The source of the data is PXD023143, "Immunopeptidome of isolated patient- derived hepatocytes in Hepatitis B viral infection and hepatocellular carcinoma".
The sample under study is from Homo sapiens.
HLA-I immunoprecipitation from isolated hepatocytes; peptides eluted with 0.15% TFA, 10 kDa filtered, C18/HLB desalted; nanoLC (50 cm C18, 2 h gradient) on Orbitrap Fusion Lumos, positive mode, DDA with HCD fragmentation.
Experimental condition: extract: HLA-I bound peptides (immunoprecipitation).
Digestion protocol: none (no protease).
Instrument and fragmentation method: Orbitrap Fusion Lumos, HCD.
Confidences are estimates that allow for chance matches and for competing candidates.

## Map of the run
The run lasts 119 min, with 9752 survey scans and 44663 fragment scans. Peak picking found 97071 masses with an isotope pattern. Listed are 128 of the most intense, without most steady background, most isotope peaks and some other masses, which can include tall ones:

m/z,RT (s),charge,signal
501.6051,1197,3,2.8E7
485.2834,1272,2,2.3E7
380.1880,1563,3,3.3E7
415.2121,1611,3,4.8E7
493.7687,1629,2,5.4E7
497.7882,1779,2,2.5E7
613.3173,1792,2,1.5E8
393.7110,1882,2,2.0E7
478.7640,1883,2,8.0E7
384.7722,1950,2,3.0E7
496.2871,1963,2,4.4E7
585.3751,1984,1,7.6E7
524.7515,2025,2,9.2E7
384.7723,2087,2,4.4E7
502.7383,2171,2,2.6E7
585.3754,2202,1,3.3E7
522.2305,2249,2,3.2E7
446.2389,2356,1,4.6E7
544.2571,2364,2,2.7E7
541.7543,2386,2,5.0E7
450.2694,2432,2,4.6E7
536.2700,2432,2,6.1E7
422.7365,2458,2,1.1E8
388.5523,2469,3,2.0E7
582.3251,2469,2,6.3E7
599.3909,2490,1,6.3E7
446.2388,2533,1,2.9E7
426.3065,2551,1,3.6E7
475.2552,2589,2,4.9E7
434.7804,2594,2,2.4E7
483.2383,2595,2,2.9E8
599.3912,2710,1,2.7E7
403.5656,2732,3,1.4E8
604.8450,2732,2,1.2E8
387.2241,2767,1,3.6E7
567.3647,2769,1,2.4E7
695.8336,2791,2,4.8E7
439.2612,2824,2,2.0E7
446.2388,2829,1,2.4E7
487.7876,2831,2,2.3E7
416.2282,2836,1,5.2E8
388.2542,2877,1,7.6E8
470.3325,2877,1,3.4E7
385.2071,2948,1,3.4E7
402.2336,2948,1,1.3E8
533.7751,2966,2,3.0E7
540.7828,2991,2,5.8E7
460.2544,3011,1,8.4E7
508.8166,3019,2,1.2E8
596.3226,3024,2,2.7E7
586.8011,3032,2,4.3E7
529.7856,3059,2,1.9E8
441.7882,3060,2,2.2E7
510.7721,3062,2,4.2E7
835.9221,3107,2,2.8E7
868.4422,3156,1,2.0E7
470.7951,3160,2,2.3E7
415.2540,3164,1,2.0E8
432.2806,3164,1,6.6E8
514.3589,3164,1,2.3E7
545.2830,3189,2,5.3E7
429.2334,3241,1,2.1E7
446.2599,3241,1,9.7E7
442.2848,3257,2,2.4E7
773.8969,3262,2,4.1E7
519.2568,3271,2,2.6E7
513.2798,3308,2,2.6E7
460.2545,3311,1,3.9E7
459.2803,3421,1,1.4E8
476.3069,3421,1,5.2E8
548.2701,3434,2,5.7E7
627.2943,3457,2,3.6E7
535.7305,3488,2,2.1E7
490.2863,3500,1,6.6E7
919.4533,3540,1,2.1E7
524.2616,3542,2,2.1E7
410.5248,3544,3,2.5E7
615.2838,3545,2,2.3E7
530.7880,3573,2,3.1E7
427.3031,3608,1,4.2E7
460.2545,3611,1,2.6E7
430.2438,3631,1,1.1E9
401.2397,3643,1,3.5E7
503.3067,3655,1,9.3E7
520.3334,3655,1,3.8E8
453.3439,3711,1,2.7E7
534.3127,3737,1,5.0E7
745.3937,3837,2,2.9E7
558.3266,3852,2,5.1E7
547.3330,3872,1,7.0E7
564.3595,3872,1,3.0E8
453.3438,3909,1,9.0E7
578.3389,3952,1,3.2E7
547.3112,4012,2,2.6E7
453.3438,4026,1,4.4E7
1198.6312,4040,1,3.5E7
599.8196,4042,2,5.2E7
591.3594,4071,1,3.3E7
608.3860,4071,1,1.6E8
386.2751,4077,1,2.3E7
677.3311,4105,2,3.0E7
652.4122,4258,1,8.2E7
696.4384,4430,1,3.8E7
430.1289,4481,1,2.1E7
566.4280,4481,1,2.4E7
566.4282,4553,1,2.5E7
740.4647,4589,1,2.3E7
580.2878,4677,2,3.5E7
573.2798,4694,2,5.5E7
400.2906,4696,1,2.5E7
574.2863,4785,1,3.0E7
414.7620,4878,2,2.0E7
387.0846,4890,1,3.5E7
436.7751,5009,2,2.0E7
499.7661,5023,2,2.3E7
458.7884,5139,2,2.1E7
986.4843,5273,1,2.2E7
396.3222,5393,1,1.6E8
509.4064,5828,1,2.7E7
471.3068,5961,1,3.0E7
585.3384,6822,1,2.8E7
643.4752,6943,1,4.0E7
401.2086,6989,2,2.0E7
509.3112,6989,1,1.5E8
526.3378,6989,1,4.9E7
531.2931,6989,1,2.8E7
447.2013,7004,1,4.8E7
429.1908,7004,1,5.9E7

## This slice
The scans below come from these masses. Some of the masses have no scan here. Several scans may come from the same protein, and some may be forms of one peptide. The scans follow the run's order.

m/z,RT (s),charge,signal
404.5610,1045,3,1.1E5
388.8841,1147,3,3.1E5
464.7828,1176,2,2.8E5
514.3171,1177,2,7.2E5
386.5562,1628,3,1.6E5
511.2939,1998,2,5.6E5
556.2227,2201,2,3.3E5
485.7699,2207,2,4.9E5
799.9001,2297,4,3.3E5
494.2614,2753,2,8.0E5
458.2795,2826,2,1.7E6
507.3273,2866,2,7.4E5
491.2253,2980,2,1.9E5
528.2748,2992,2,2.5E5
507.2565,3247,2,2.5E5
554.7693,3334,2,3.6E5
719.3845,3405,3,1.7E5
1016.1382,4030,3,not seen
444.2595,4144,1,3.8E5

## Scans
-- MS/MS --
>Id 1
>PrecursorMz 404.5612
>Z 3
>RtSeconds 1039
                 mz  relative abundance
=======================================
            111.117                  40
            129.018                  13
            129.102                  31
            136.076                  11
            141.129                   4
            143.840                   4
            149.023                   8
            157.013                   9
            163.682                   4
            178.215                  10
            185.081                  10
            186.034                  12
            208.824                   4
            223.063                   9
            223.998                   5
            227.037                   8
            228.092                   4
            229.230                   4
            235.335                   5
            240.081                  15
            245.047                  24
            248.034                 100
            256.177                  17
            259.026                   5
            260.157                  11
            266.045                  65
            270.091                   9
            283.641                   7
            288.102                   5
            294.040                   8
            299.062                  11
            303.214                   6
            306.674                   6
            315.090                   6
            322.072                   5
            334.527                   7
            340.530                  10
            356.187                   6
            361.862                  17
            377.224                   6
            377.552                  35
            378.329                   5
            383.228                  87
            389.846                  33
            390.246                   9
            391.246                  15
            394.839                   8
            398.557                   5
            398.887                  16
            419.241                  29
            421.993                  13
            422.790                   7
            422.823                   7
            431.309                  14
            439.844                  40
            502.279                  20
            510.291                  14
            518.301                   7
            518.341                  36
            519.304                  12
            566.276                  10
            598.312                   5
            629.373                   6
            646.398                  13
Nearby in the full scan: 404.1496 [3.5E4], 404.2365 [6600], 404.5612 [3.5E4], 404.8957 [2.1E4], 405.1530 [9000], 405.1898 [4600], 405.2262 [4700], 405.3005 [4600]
Identified fragments: 303.214 y2 +RK | 431.309 y3 +K | 518.341 y4 +S | 646.398 y5 +Q | 256.177 b2 +RV | 419.241 b3 +Y | 566.276 b4 +M(+15.99) | 283.641 b4++ | 129.102 y1-H2O | 629.373 y5-NH3 | 502.279 b4-CH4SO | 391.246 a3 | 383.228 p-CH4SO+++ | 398.557 p-H2O+++ | 398.887 p-NH3+++ | 136.076 immonium Y
Best candidate: RVYM(+15.99)QSKRK
Probability: 0.99
Could also be: n/a
From: Anaphase-promoting complex subunit 2 (ANAPC2, Q9UJX6)

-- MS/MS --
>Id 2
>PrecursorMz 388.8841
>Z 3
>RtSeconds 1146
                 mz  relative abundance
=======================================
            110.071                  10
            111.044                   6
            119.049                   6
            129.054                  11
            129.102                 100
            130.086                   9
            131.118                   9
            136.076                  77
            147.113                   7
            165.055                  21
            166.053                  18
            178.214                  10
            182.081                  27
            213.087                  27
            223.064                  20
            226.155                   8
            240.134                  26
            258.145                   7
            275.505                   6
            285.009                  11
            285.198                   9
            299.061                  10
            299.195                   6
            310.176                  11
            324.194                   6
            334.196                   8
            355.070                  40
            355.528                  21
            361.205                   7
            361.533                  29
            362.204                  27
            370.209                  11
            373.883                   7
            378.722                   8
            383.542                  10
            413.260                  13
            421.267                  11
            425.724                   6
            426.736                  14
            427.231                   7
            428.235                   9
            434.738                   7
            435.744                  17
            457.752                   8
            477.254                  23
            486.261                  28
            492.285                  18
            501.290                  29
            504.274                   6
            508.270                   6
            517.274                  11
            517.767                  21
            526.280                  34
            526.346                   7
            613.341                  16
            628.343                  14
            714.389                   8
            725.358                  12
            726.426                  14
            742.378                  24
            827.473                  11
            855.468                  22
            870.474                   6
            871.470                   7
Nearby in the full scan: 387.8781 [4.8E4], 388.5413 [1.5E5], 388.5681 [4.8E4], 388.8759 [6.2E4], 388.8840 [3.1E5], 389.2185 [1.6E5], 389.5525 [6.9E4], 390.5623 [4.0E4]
Identified fragments: 182.081 y1 +Y | 310.176 y2 +K | 526.280 y8++ | 526.346 b4 | 299.195 b5++ +A | 726.426 b6 +E | 855.468 b7 +E | 428.235 b7++ | 492.285 b8++ +K | 517.274 y8-H2O++ | 517.767 y8-NH3++ | 827.473 a7 | 413.260 int. QRK | 136.076 immonium Y
Best candidate: IQRKAEEKY
Probability: 0.99
Could also be: n/a
From: Structural maintenance of chromosomes protein 2 (SMC2, O95347)

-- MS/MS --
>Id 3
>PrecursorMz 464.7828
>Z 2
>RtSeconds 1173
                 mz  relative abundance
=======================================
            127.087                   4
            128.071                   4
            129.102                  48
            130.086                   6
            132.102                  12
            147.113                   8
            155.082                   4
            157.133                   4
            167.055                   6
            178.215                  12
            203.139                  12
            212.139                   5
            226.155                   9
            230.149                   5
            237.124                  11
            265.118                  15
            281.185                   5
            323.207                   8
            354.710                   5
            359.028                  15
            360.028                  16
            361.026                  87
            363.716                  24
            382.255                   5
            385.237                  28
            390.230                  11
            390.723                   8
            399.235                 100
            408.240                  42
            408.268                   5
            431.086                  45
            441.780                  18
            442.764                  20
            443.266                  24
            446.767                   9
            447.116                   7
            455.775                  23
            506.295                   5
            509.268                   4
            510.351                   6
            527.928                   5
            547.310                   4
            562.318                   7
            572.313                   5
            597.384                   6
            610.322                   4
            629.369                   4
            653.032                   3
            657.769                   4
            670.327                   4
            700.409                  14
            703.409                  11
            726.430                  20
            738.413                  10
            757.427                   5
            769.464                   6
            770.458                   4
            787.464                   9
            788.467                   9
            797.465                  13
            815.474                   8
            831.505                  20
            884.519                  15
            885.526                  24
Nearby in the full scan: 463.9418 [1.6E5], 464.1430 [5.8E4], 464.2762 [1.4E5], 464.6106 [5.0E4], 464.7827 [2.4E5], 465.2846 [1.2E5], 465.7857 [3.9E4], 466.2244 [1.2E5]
Identified fragments: 132.102 y1 +L | 203.139 y2 +A | 547.310 y5 +KSE | 703.409 y6 +R | 831.505 y7 +K | 226.155 b2 +PK | 382.255 b3 +R | 510.351 b4 +K | 597.384 b5 +S | 726.430 b6 +E | 363.716 b6++ | 797.465 b7 +A | 399.235 b7++ | 354.710 b6-H2O++ | 390.230 b7-H2O++ | 390.723 b7-NH3++ | 769.464 a7 | 455.775 p-H2O++
Best candidate: PKRKSEAL
Probability: 0.95
Could also be: n/a
From: Arylacetamide deacetylase (AADAC, P22760)
Probably co-isolated: KTYIPPKGETKK [z=3] - 147.113 y1 | 230.149 b2 | 506.295 b4 | 562.318 y5 | 787.464 y7 | 884.519 y8

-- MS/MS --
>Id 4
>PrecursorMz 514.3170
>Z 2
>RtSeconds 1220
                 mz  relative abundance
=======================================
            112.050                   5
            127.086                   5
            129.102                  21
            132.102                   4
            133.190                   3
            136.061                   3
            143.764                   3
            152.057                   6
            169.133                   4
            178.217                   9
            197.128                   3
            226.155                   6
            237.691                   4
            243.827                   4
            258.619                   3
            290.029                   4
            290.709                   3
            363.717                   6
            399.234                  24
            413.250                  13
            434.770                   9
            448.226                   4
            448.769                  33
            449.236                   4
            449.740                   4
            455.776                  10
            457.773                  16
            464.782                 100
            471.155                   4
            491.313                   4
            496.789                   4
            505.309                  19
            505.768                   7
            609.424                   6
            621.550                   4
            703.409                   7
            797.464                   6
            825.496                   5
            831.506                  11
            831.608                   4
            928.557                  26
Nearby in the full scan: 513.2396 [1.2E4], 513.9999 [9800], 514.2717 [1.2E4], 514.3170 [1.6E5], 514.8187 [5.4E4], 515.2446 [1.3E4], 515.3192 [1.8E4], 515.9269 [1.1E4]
Compared with scan 3, this peptide measures about 99.07 Da heavier. The peaks in common include that scan's y1, y6 and y7. Moved by the same mass, divided by the ion's charge: scan 3's b4 to 609.424 (b5 here), b6 to 825.496 (b7 here), b6++ to 413.250 (b7++ here), b7++ to 448.769 (b8++ here).
Identified fragments: 132.102 y1 +L | 703.409 y6 | 831.506 y7 +K | 928.557 y8 +P | 464.782 y8++ | 197.128 b2 +VP | 609.424 b5 +KRK | 825.496 b7 +SE | 413.250 b7++ | 448.769 b8++ +A | 455.776 y8-H2O++ | 169.133 a2 | 505.309 p-H2O++ | 226.155 int. PK
Best candidate: VPKRKSEAL
Probability: 0.98
Could also be: n/a
From: Arylacetamide deacetylase (AADAC, P22760)

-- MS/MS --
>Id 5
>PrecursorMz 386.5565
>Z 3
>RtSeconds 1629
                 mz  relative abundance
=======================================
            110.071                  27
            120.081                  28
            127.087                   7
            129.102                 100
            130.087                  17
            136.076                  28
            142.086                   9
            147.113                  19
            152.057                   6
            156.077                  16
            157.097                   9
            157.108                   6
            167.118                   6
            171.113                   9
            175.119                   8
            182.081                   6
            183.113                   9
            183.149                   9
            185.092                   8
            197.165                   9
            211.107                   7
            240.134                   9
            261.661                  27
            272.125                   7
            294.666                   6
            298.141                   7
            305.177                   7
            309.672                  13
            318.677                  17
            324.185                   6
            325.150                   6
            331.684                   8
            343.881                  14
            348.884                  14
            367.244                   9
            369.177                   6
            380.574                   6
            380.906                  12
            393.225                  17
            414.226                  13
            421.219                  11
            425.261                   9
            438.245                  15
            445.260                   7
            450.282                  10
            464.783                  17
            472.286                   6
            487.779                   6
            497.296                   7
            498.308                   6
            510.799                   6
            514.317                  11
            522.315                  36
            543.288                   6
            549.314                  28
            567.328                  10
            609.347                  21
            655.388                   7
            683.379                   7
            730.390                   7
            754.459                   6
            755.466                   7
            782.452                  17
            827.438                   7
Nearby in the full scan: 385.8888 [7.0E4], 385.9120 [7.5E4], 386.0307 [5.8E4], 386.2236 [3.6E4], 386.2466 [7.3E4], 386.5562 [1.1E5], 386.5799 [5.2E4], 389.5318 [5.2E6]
Identified fragments: 156.077 y1 +H | 425.261 y3 +LR | 522.315 y4 +P | 261.661 y4++ | 609.347 y5 +S | 305.177 y5++ | 421.219 b3 +RTY | 549.314 b4 +K | 318.677 b5++ +S | 309.672 b5-H2O++ | 393.225 a3 | 367.244 int. PLR | 110.071 immonium H | 136.076 immonium Y
Best candidate: RTYKSPLRH
Probability: 0.99
Could also be: n/a
From: Retrotransposon Gag-like protein 6 (RTL6, Q6ICC9)

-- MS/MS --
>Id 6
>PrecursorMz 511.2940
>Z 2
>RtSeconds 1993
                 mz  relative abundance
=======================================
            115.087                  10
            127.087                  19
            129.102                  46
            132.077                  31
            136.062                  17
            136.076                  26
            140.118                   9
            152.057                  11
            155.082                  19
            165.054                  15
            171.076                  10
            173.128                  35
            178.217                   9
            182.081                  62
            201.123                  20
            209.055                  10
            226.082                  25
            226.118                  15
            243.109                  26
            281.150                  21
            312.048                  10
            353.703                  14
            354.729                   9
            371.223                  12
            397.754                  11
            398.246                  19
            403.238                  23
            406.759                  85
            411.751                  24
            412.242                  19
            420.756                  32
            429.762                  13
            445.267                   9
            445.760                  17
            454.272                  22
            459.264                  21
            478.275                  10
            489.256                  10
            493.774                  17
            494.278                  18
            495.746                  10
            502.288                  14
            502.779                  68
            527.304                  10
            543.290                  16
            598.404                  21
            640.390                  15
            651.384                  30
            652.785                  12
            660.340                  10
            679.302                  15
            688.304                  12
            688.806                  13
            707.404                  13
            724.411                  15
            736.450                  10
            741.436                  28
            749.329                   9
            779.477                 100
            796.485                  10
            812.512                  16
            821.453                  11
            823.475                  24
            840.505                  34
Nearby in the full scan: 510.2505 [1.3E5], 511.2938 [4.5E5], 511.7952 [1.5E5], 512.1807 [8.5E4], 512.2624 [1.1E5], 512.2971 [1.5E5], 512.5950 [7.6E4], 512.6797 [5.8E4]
Identified fragments: 182.081 y1 +Y | 281.150 y2 +V | 651.384 y5 +RLT | 779.477 y6 +K | 454.272 y7++ +Q | 243.109 b2 +NQ | 527.304 b4 +KR | 640.390 b5 +L | 741.436 b6 +T | 371.223 b6++ | 840.505 b7 +V | 420.756 b7++ | 445.267 y7-H2O++ | 445.760 y7-NH3++ | 226.082 b2-NH3 | 724.411 b6-NH3 | 823.475 b7-NH3 | 411.751 b7-H2O++ | 412.242 b7-NH3++ | 812.512 a7 | 502.288 p-H2O++ | 502.779 p-NH3++ | 173.128 int. TV-CO | 201.123 int. TV | 136.076 immonium Y
Best candidate: NQKRLTVY
Probability: 0.99
Could also be: n/a
From: Ras GTPase-activating protein 3 (RASA3, Q14644)

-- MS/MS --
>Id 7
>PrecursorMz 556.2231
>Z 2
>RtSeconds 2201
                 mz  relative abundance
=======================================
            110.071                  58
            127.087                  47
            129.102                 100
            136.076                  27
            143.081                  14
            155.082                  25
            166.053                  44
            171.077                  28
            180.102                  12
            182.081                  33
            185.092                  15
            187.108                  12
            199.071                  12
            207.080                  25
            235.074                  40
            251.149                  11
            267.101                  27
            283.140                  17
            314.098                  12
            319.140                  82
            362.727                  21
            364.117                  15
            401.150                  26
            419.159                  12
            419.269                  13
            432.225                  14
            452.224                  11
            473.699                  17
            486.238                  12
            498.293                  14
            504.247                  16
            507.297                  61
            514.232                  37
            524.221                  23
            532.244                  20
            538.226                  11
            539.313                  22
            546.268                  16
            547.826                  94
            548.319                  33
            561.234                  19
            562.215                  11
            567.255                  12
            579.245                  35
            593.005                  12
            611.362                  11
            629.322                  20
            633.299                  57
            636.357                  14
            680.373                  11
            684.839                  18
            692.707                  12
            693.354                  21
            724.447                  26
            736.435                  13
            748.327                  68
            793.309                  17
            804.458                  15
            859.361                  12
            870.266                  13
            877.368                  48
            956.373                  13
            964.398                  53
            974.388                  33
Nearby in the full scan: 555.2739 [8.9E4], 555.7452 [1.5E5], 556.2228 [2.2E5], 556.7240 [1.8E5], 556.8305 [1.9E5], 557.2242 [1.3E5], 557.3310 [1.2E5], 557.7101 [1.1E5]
Identified fragments: 182.081 y1 +Y | 319.140 y2 +H | 432.225 y3 +L | 546.268 y4 +N | 633.299 y5 +S | 748.327 y6 +D | 877.368 y7 +E | 964.398 y8 +S | 235.074 b2 +M(+15.99)S | 364.117 b3 +E | 793.309 b7 | 859.361 y7-H2O | 473.699 y8-H2O++ | 171.077 b2-CH4SO | 207.080 a2 | 524.221 p-CH4SO++ | 452.224 int. SNLH | 110.071 immonium H | 136.076 immonium Y
Best candidate: M(+15.99)SEDSNLHY
Probability: 0.99
Could also be: n/a
From: Uncharacterized protein C11orf52 (C11orf52, Q96A22)

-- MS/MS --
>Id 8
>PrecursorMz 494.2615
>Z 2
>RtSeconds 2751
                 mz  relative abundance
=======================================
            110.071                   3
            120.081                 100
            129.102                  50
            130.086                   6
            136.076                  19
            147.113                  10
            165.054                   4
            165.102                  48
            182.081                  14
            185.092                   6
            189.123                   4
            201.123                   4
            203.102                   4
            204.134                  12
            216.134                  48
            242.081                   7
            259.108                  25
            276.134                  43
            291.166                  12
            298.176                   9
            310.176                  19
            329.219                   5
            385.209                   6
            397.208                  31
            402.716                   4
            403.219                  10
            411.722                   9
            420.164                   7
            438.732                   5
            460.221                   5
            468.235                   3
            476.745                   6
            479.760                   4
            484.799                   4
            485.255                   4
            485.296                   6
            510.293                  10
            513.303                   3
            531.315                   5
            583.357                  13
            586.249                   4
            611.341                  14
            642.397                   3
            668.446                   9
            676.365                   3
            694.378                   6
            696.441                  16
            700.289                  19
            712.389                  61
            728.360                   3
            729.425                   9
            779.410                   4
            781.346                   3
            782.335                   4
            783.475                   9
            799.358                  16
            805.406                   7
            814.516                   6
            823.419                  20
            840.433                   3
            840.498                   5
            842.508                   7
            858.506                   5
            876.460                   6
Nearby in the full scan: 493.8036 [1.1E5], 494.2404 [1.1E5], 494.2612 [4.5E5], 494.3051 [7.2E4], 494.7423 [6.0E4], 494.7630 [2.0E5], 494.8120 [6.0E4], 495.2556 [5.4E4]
Identified fragments: 182.081 y1 +Y | 310.176 y2 +K | 397.208 y3 +S | 510.293 y4 +I | 611.341 y5 +T | 712.389 y6 +T | 276.134 b2 +FQ | 694.378 y6-H2O | 823.419 y7-NH3 | 411.722 y7-H2O++ | 259.108 b2-NH3 | 460.221 b4-H2O | 485.255 p-H2O++ | 185.092 int. TT-H2O | 201.123 int. IS | 203.102 int. TT | 216.134 int. SK | 329.219 int. ISK | 403.219 int. TTIS | 120.081 immonium F | 136.076 immonium Y
Best candidate: FQTTISKY
Probability: 0.99
Could also be: n/a
From: Proteasome activator complex subunit 2 (PSME2, Q9UL46)

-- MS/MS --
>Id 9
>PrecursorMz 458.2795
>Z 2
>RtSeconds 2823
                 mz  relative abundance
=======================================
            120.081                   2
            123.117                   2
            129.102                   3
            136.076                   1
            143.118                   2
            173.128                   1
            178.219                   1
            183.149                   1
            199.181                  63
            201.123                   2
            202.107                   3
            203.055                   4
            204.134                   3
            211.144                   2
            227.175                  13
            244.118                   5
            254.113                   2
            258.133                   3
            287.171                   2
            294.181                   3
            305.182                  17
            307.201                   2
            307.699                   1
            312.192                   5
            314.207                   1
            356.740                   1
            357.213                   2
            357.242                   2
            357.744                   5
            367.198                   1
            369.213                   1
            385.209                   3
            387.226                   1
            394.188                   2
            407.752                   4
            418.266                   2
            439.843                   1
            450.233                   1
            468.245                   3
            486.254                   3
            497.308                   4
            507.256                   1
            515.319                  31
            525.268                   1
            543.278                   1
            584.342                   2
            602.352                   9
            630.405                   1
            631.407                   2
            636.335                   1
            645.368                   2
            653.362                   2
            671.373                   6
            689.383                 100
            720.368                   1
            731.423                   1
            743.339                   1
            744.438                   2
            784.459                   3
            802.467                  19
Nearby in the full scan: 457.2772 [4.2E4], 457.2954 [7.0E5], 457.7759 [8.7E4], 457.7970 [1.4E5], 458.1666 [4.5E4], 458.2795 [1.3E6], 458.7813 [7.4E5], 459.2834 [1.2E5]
Identified fragments: 204.134 y2 +GK | 305.182 y3 +T | 418.266 y4 +L | 515.319 y5 +P | 602.352 y6 +S | 689.383 y7 +S | 802.467 y8 +I | 227.175 b2 +II | 314.207 b3 +S | 129.102 y1-H2O | 287.171 y3-H2O | 201.123 y4-NH3++ | 497.308 y5-H2O | 584.342 y6-H2O | 671.373 y7-H2O | 784.459 y8-H2O | 199.181 a2 | 183.149 int. PL-CO | 211.144 int. PL | 294.181 int. PLT-H2O | 312.192 int. PLT | 369.213 int. PLTG | 385.209 int. ISSP
Best candidate: IISSPLTGK
Probability: 0.99
Could also be: n/a
From: Ubiquitin carboxyl-terminal hydrolase 36 (USP36, Q9P275)

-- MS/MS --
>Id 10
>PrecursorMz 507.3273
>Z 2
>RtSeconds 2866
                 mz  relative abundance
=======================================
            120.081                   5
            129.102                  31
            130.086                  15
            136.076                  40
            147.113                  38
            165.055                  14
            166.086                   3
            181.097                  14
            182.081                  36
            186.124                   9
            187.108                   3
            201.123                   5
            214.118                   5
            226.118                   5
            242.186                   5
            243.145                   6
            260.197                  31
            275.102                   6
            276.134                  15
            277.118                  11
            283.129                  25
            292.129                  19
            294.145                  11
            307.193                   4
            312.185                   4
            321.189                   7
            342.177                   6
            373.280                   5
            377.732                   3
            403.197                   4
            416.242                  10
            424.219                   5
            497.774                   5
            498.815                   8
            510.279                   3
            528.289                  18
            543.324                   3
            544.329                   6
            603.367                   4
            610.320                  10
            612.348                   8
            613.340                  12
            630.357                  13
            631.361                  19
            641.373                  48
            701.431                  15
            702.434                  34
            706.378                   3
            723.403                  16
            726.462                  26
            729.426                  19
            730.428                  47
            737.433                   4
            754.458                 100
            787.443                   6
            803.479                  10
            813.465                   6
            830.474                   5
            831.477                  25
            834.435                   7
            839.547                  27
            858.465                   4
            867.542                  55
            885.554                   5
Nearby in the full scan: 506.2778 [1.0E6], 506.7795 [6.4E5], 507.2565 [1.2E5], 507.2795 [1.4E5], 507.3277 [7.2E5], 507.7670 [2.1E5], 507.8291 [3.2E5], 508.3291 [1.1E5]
Identified fragments: 147.113 y1 +K | 260.197 y2 +L | 373.280 y3 +L | 528.289 b5 | 641.373 b6 +L | 321.189 b6++ | 754.458 b7 +L | 377.732 b7++ | 867.542 b8 +L | 129.102 y1-H2O | 130.086 y1-NH3 | 242.186 y2-H2O | 510.279 b5-H2O | 312.185 b6-H2O++ | 737.433 b7-NH3 | 726.462 a7 | 839.547 a8 | 498.815 p-NH3++ | 201.123 int. SL
Best candidate: RLGNSLLLK
Probability: 0.99
Could also be: n/a
From: Cleavage and polyadenylation specificity factor subunit 1 (CPSF1, Q10570)

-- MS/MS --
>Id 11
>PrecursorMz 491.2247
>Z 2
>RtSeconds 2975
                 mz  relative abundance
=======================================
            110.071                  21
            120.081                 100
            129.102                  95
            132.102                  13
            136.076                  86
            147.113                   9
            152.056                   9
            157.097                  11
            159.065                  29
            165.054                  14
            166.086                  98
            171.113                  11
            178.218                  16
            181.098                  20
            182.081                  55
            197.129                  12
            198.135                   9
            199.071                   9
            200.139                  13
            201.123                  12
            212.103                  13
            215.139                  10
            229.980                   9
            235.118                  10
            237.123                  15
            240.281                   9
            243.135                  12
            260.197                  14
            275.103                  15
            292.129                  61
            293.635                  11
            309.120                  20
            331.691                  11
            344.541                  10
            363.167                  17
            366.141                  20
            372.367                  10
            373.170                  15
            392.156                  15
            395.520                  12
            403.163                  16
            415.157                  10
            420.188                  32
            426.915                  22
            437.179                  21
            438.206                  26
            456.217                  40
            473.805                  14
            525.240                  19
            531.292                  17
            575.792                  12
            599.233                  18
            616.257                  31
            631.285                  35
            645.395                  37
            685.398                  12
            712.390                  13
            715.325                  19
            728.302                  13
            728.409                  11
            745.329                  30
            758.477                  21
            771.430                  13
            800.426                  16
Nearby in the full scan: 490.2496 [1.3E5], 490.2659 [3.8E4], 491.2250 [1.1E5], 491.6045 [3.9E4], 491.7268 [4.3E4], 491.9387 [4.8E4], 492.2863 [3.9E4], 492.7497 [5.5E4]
Identified fragments: 166.086 y1 +F | 237.123 y2 +A | 292.129 b2 +YQ | 363.167 b3 +A | 420.188 b4 +G | 631.285 b6 +PN | 745.329 b7 +N | 275.103 b2-NH3 | 403.163 b4-NH3 | 728.302 b7-NH3 | 120.081 immonium F | 136.076 immonium Y
Best candidate: YQAGPNNAF
Probability: 0.99
Could also be: n/a
From: Probable helicase with zinc finger domain (HELZ, P42694)

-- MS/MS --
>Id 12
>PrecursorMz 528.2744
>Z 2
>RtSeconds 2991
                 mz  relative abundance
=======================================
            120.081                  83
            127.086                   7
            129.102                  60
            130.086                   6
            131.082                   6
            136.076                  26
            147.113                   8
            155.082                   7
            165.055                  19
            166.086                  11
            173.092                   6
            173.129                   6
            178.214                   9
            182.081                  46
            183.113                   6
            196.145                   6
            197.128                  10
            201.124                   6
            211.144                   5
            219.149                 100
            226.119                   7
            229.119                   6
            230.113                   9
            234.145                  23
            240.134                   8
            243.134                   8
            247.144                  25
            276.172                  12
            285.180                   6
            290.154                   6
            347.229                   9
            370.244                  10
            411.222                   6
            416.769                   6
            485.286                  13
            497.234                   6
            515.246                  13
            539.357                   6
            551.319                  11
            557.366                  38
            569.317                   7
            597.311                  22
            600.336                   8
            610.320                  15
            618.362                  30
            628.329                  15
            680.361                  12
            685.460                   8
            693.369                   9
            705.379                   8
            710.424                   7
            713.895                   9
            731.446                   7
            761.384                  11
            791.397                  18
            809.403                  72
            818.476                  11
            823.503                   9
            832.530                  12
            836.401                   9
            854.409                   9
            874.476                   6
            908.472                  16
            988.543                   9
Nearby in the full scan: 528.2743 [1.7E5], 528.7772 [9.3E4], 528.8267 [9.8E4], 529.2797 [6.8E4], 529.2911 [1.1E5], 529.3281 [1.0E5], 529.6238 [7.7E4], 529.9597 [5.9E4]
Identified fragments: 182.081 y1 +Y | 551.319 y5 | 680.361 y6 +E | 809.403 y7 +E | 908.472 y8 +V | 247.144 b2 +FV | 761.384 b7 | 791.397 y7-H2O | 219.149 a2 | 201.124 int. VE-CO | 229.119 int. VE | 370.244 int. KGAL | 120.081 immonium F | 136.076 immonium Y
Best candidate: FVEEKGALY
Probability: 0.99
Could also be: n/a
From: PDZ and LIM domain protein 5 (PDLIM5, Q96HC4)

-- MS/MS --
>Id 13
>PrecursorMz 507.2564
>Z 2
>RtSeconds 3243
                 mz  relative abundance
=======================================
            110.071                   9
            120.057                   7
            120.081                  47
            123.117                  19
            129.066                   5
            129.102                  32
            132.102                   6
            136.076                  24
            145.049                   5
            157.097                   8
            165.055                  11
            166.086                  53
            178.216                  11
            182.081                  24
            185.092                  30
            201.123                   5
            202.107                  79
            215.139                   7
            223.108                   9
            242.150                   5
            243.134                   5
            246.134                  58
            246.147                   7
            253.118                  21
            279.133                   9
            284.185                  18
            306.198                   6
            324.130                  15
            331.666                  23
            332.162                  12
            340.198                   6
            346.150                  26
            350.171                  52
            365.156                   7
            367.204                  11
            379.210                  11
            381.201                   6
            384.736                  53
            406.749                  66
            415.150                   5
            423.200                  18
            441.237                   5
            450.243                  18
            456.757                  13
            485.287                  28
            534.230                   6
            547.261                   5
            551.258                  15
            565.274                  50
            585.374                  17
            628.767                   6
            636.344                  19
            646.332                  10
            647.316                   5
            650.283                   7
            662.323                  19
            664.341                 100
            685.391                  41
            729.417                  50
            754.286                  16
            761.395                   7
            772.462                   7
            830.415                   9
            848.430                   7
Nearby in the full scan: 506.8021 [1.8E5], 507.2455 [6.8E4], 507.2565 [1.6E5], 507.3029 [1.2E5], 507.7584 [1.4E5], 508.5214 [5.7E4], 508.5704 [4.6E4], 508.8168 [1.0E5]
Identified fragments: 166.086 y1 +F | 253.118 y2 +S | 350.171 y3 +P | 242.150 b2 +IQ | 379.210 b3 +H | 450.243 b4 +A | 565.274 b5 +D | 664.341 b6 +V | 761.395 b7 +P | 381.201 b7++ | 848.430 b8 +S | 332.162 y3-H2O | 547.261 b5-H2O | 646.332 b6-H2O | 647.316 b6-NH3 | 830.415 b8-H2O | 636.344 a6 | 324.130 int. HAD | 423.200 int. HADV | 110.071 immonium H | 120.081 immonium F
Best candidate: IQHADVPSF
Probability: 0.99
Could also be: n/a
From: Tubulin--tyrosine ligase-like protein 12 (TTLL12, Q14166)

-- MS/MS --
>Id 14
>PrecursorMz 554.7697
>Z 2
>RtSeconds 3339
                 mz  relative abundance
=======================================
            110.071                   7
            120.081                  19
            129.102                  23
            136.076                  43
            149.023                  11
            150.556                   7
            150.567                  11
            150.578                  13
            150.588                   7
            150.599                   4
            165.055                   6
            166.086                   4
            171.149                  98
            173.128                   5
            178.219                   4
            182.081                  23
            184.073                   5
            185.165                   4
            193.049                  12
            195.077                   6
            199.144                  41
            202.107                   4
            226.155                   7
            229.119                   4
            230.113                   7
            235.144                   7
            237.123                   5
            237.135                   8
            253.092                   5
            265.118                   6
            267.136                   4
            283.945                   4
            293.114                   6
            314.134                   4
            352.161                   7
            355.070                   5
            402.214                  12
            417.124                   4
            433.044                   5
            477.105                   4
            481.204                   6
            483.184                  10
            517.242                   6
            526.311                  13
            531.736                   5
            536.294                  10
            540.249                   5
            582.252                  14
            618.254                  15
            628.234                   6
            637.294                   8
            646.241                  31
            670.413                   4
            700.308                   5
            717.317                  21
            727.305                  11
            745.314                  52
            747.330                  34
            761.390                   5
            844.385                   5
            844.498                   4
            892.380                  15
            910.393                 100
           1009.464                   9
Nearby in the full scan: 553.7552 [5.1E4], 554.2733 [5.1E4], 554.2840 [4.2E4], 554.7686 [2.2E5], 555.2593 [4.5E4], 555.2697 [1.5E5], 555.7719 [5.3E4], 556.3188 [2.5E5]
Identified fragments: 166.086 y1 +F | 402.214 y3 +HV | 517.242 y4 +D | 747.330 y6 +TE | 910.393 y7 +Y | 1009.464 y8 +V | 199.144 b2 +VV | 844.385 b7 | 892.380 y7-H2O | 171.149 a2 | 237.123 int. YT-CO | 237.135 int. HV | 253.092 int. DH | 265.118 int. YT | 352.161 int. DHV | 481.204 int. EDHV | 483.184 int. TEDH | 110.071 immonium H | 120.081 immonium F | 136.076 immonium Y
Best candidate: VVYTEDHVF
Probability: 0.99
Could also be: n/a
From: Ras GTPase-activating protein 3 (RASA3, Q14644)

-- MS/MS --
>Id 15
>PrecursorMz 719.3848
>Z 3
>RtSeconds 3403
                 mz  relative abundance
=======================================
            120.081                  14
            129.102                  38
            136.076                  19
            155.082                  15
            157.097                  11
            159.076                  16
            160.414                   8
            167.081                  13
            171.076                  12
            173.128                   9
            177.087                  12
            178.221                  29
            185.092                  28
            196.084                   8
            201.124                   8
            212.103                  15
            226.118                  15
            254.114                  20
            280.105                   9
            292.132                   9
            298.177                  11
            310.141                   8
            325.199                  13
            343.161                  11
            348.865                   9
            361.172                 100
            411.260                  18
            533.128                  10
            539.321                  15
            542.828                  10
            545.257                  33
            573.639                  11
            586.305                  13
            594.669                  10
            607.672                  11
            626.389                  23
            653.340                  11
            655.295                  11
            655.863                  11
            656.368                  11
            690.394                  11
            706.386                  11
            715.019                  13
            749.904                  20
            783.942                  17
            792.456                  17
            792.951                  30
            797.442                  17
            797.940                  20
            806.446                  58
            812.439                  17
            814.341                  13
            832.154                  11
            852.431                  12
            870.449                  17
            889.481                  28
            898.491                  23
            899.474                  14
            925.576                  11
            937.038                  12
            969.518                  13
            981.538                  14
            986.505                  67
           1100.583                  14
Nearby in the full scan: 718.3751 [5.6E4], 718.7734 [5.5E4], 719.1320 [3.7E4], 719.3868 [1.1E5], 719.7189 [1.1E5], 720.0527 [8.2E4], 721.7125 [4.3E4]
Identified fragments: 177.087 y2 +SA | 361.172 y4 +PS | 545.257 y6 +PS | 325.199 b3 +APR | 812.439 b8 | 899.474 b9 +S | 986.505 b10 +S | 655.863 b13++ +PKV | 706.386 b14++ +T | 749.904 b15++ +S | 806.446 b16++ +I | 898.491 b18++ +PS | 159.076 y2-H2O | 343.161 y4-H2O | 797.442 b16-H2O++ | 797.940 b16-NH3++ | 889.481 b18-H2O++ | 157.097 int. SP-CO | 167.081 int. SP-H2O | 173.128 int. VT-CO | 185.092 int. SP | 201.124 int. VT | 298.177 int. SIP | 626.389 int. PKVTSI | 120.081 immonium F | 656.368 b13++ isotope
Best candidate: APRPFGSVSSPKVTSIPSPSSA
Probability: 0.90
Could also be: n/a
From: PDZ and LIM domain protein 5 (PDLIM5, Q96HC4)

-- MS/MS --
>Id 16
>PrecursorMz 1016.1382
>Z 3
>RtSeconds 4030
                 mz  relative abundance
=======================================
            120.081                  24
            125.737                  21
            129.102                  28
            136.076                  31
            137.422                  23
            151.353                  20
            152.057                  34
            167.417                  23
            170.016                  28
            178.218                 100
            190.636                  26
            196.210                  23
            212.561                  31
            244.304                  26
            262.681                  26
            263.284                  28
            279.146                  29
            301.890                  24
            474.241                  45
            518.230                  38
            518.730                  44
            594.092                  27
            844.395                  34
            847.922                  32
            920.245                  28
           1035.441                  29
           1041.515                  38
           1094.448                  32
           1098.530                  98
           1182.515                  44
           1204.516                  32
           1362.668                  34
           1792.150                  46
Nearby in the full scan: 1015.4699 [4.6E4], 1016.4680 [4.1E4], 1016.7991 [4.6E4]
Identified fragments: no ion series assigned
Best candidate: not identified

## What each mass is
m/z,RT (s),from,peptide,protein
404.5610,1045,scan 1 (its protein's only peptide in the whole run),RVYM(+15.99)QSKRK,ANAPC2 (rests on one peptide)
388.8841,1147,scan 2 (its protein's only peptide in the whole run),IQRKAEEKY,SMC2 (rests on one peptide)
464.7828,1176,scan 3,PKRKSEAL,AADAC
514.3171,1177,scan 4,VPKRKSEAL,AADAC
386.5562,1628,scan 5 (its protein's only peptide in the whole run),RTYKSPLRH,RTL6 (rests on one peptide)
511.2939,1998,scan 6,NQKRLTVY,RASA3
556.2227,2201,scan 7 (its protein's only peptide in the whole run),M(+15.99)SEDSNLHY,C11orf52 (rests on one peptide)
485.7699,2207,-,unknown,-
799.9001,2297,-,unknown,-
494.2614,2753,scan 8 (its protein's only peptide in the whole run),FQTTISKY,PSME2 (rests on one peptide)
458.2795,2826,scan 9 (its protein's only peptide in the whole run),IISSPLTGK,USP36 (rests on one peptide)
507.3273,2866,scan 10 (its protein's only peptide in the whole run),RLGNSLLLK,CPSF1 (rests on one peptide)
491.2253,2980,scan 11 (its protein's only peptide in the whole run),YQAGPNNAF,HELZ (rests on one peptide)
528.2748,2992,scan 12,FVEEKGALY,PDLIM5
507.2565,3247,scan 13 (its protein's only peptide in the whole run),IQHADVPSF,TTLL12 (rests on one peptide)
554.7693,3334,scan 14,VVYTEDHVF,RASA3
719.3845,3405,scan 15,APRPFGSVSSPKVTSIPSPSSA,PDLIM5
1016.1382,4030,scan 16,unknown,-
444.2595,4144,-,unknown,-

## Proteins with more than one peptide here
- Scans 3 and 4: 2 peptides of Arylacetamide deacetylase (AADAC, P22760). These scans cover residues 95-103 of its 399 residues.
- Scans 6 and 14: 2 peptides of Ras GTPase-activating protein 3 (RASA3, Q14644). These scans cover residues 287-295 and 679-686 of its 834 residues.
- Scans 12 and 15: 2 peptides of PDZ and LIM domain protein 5 (PDLIM5, Q96HC4). These scans cover residues 128-149 and 458-466 of its 596 residues.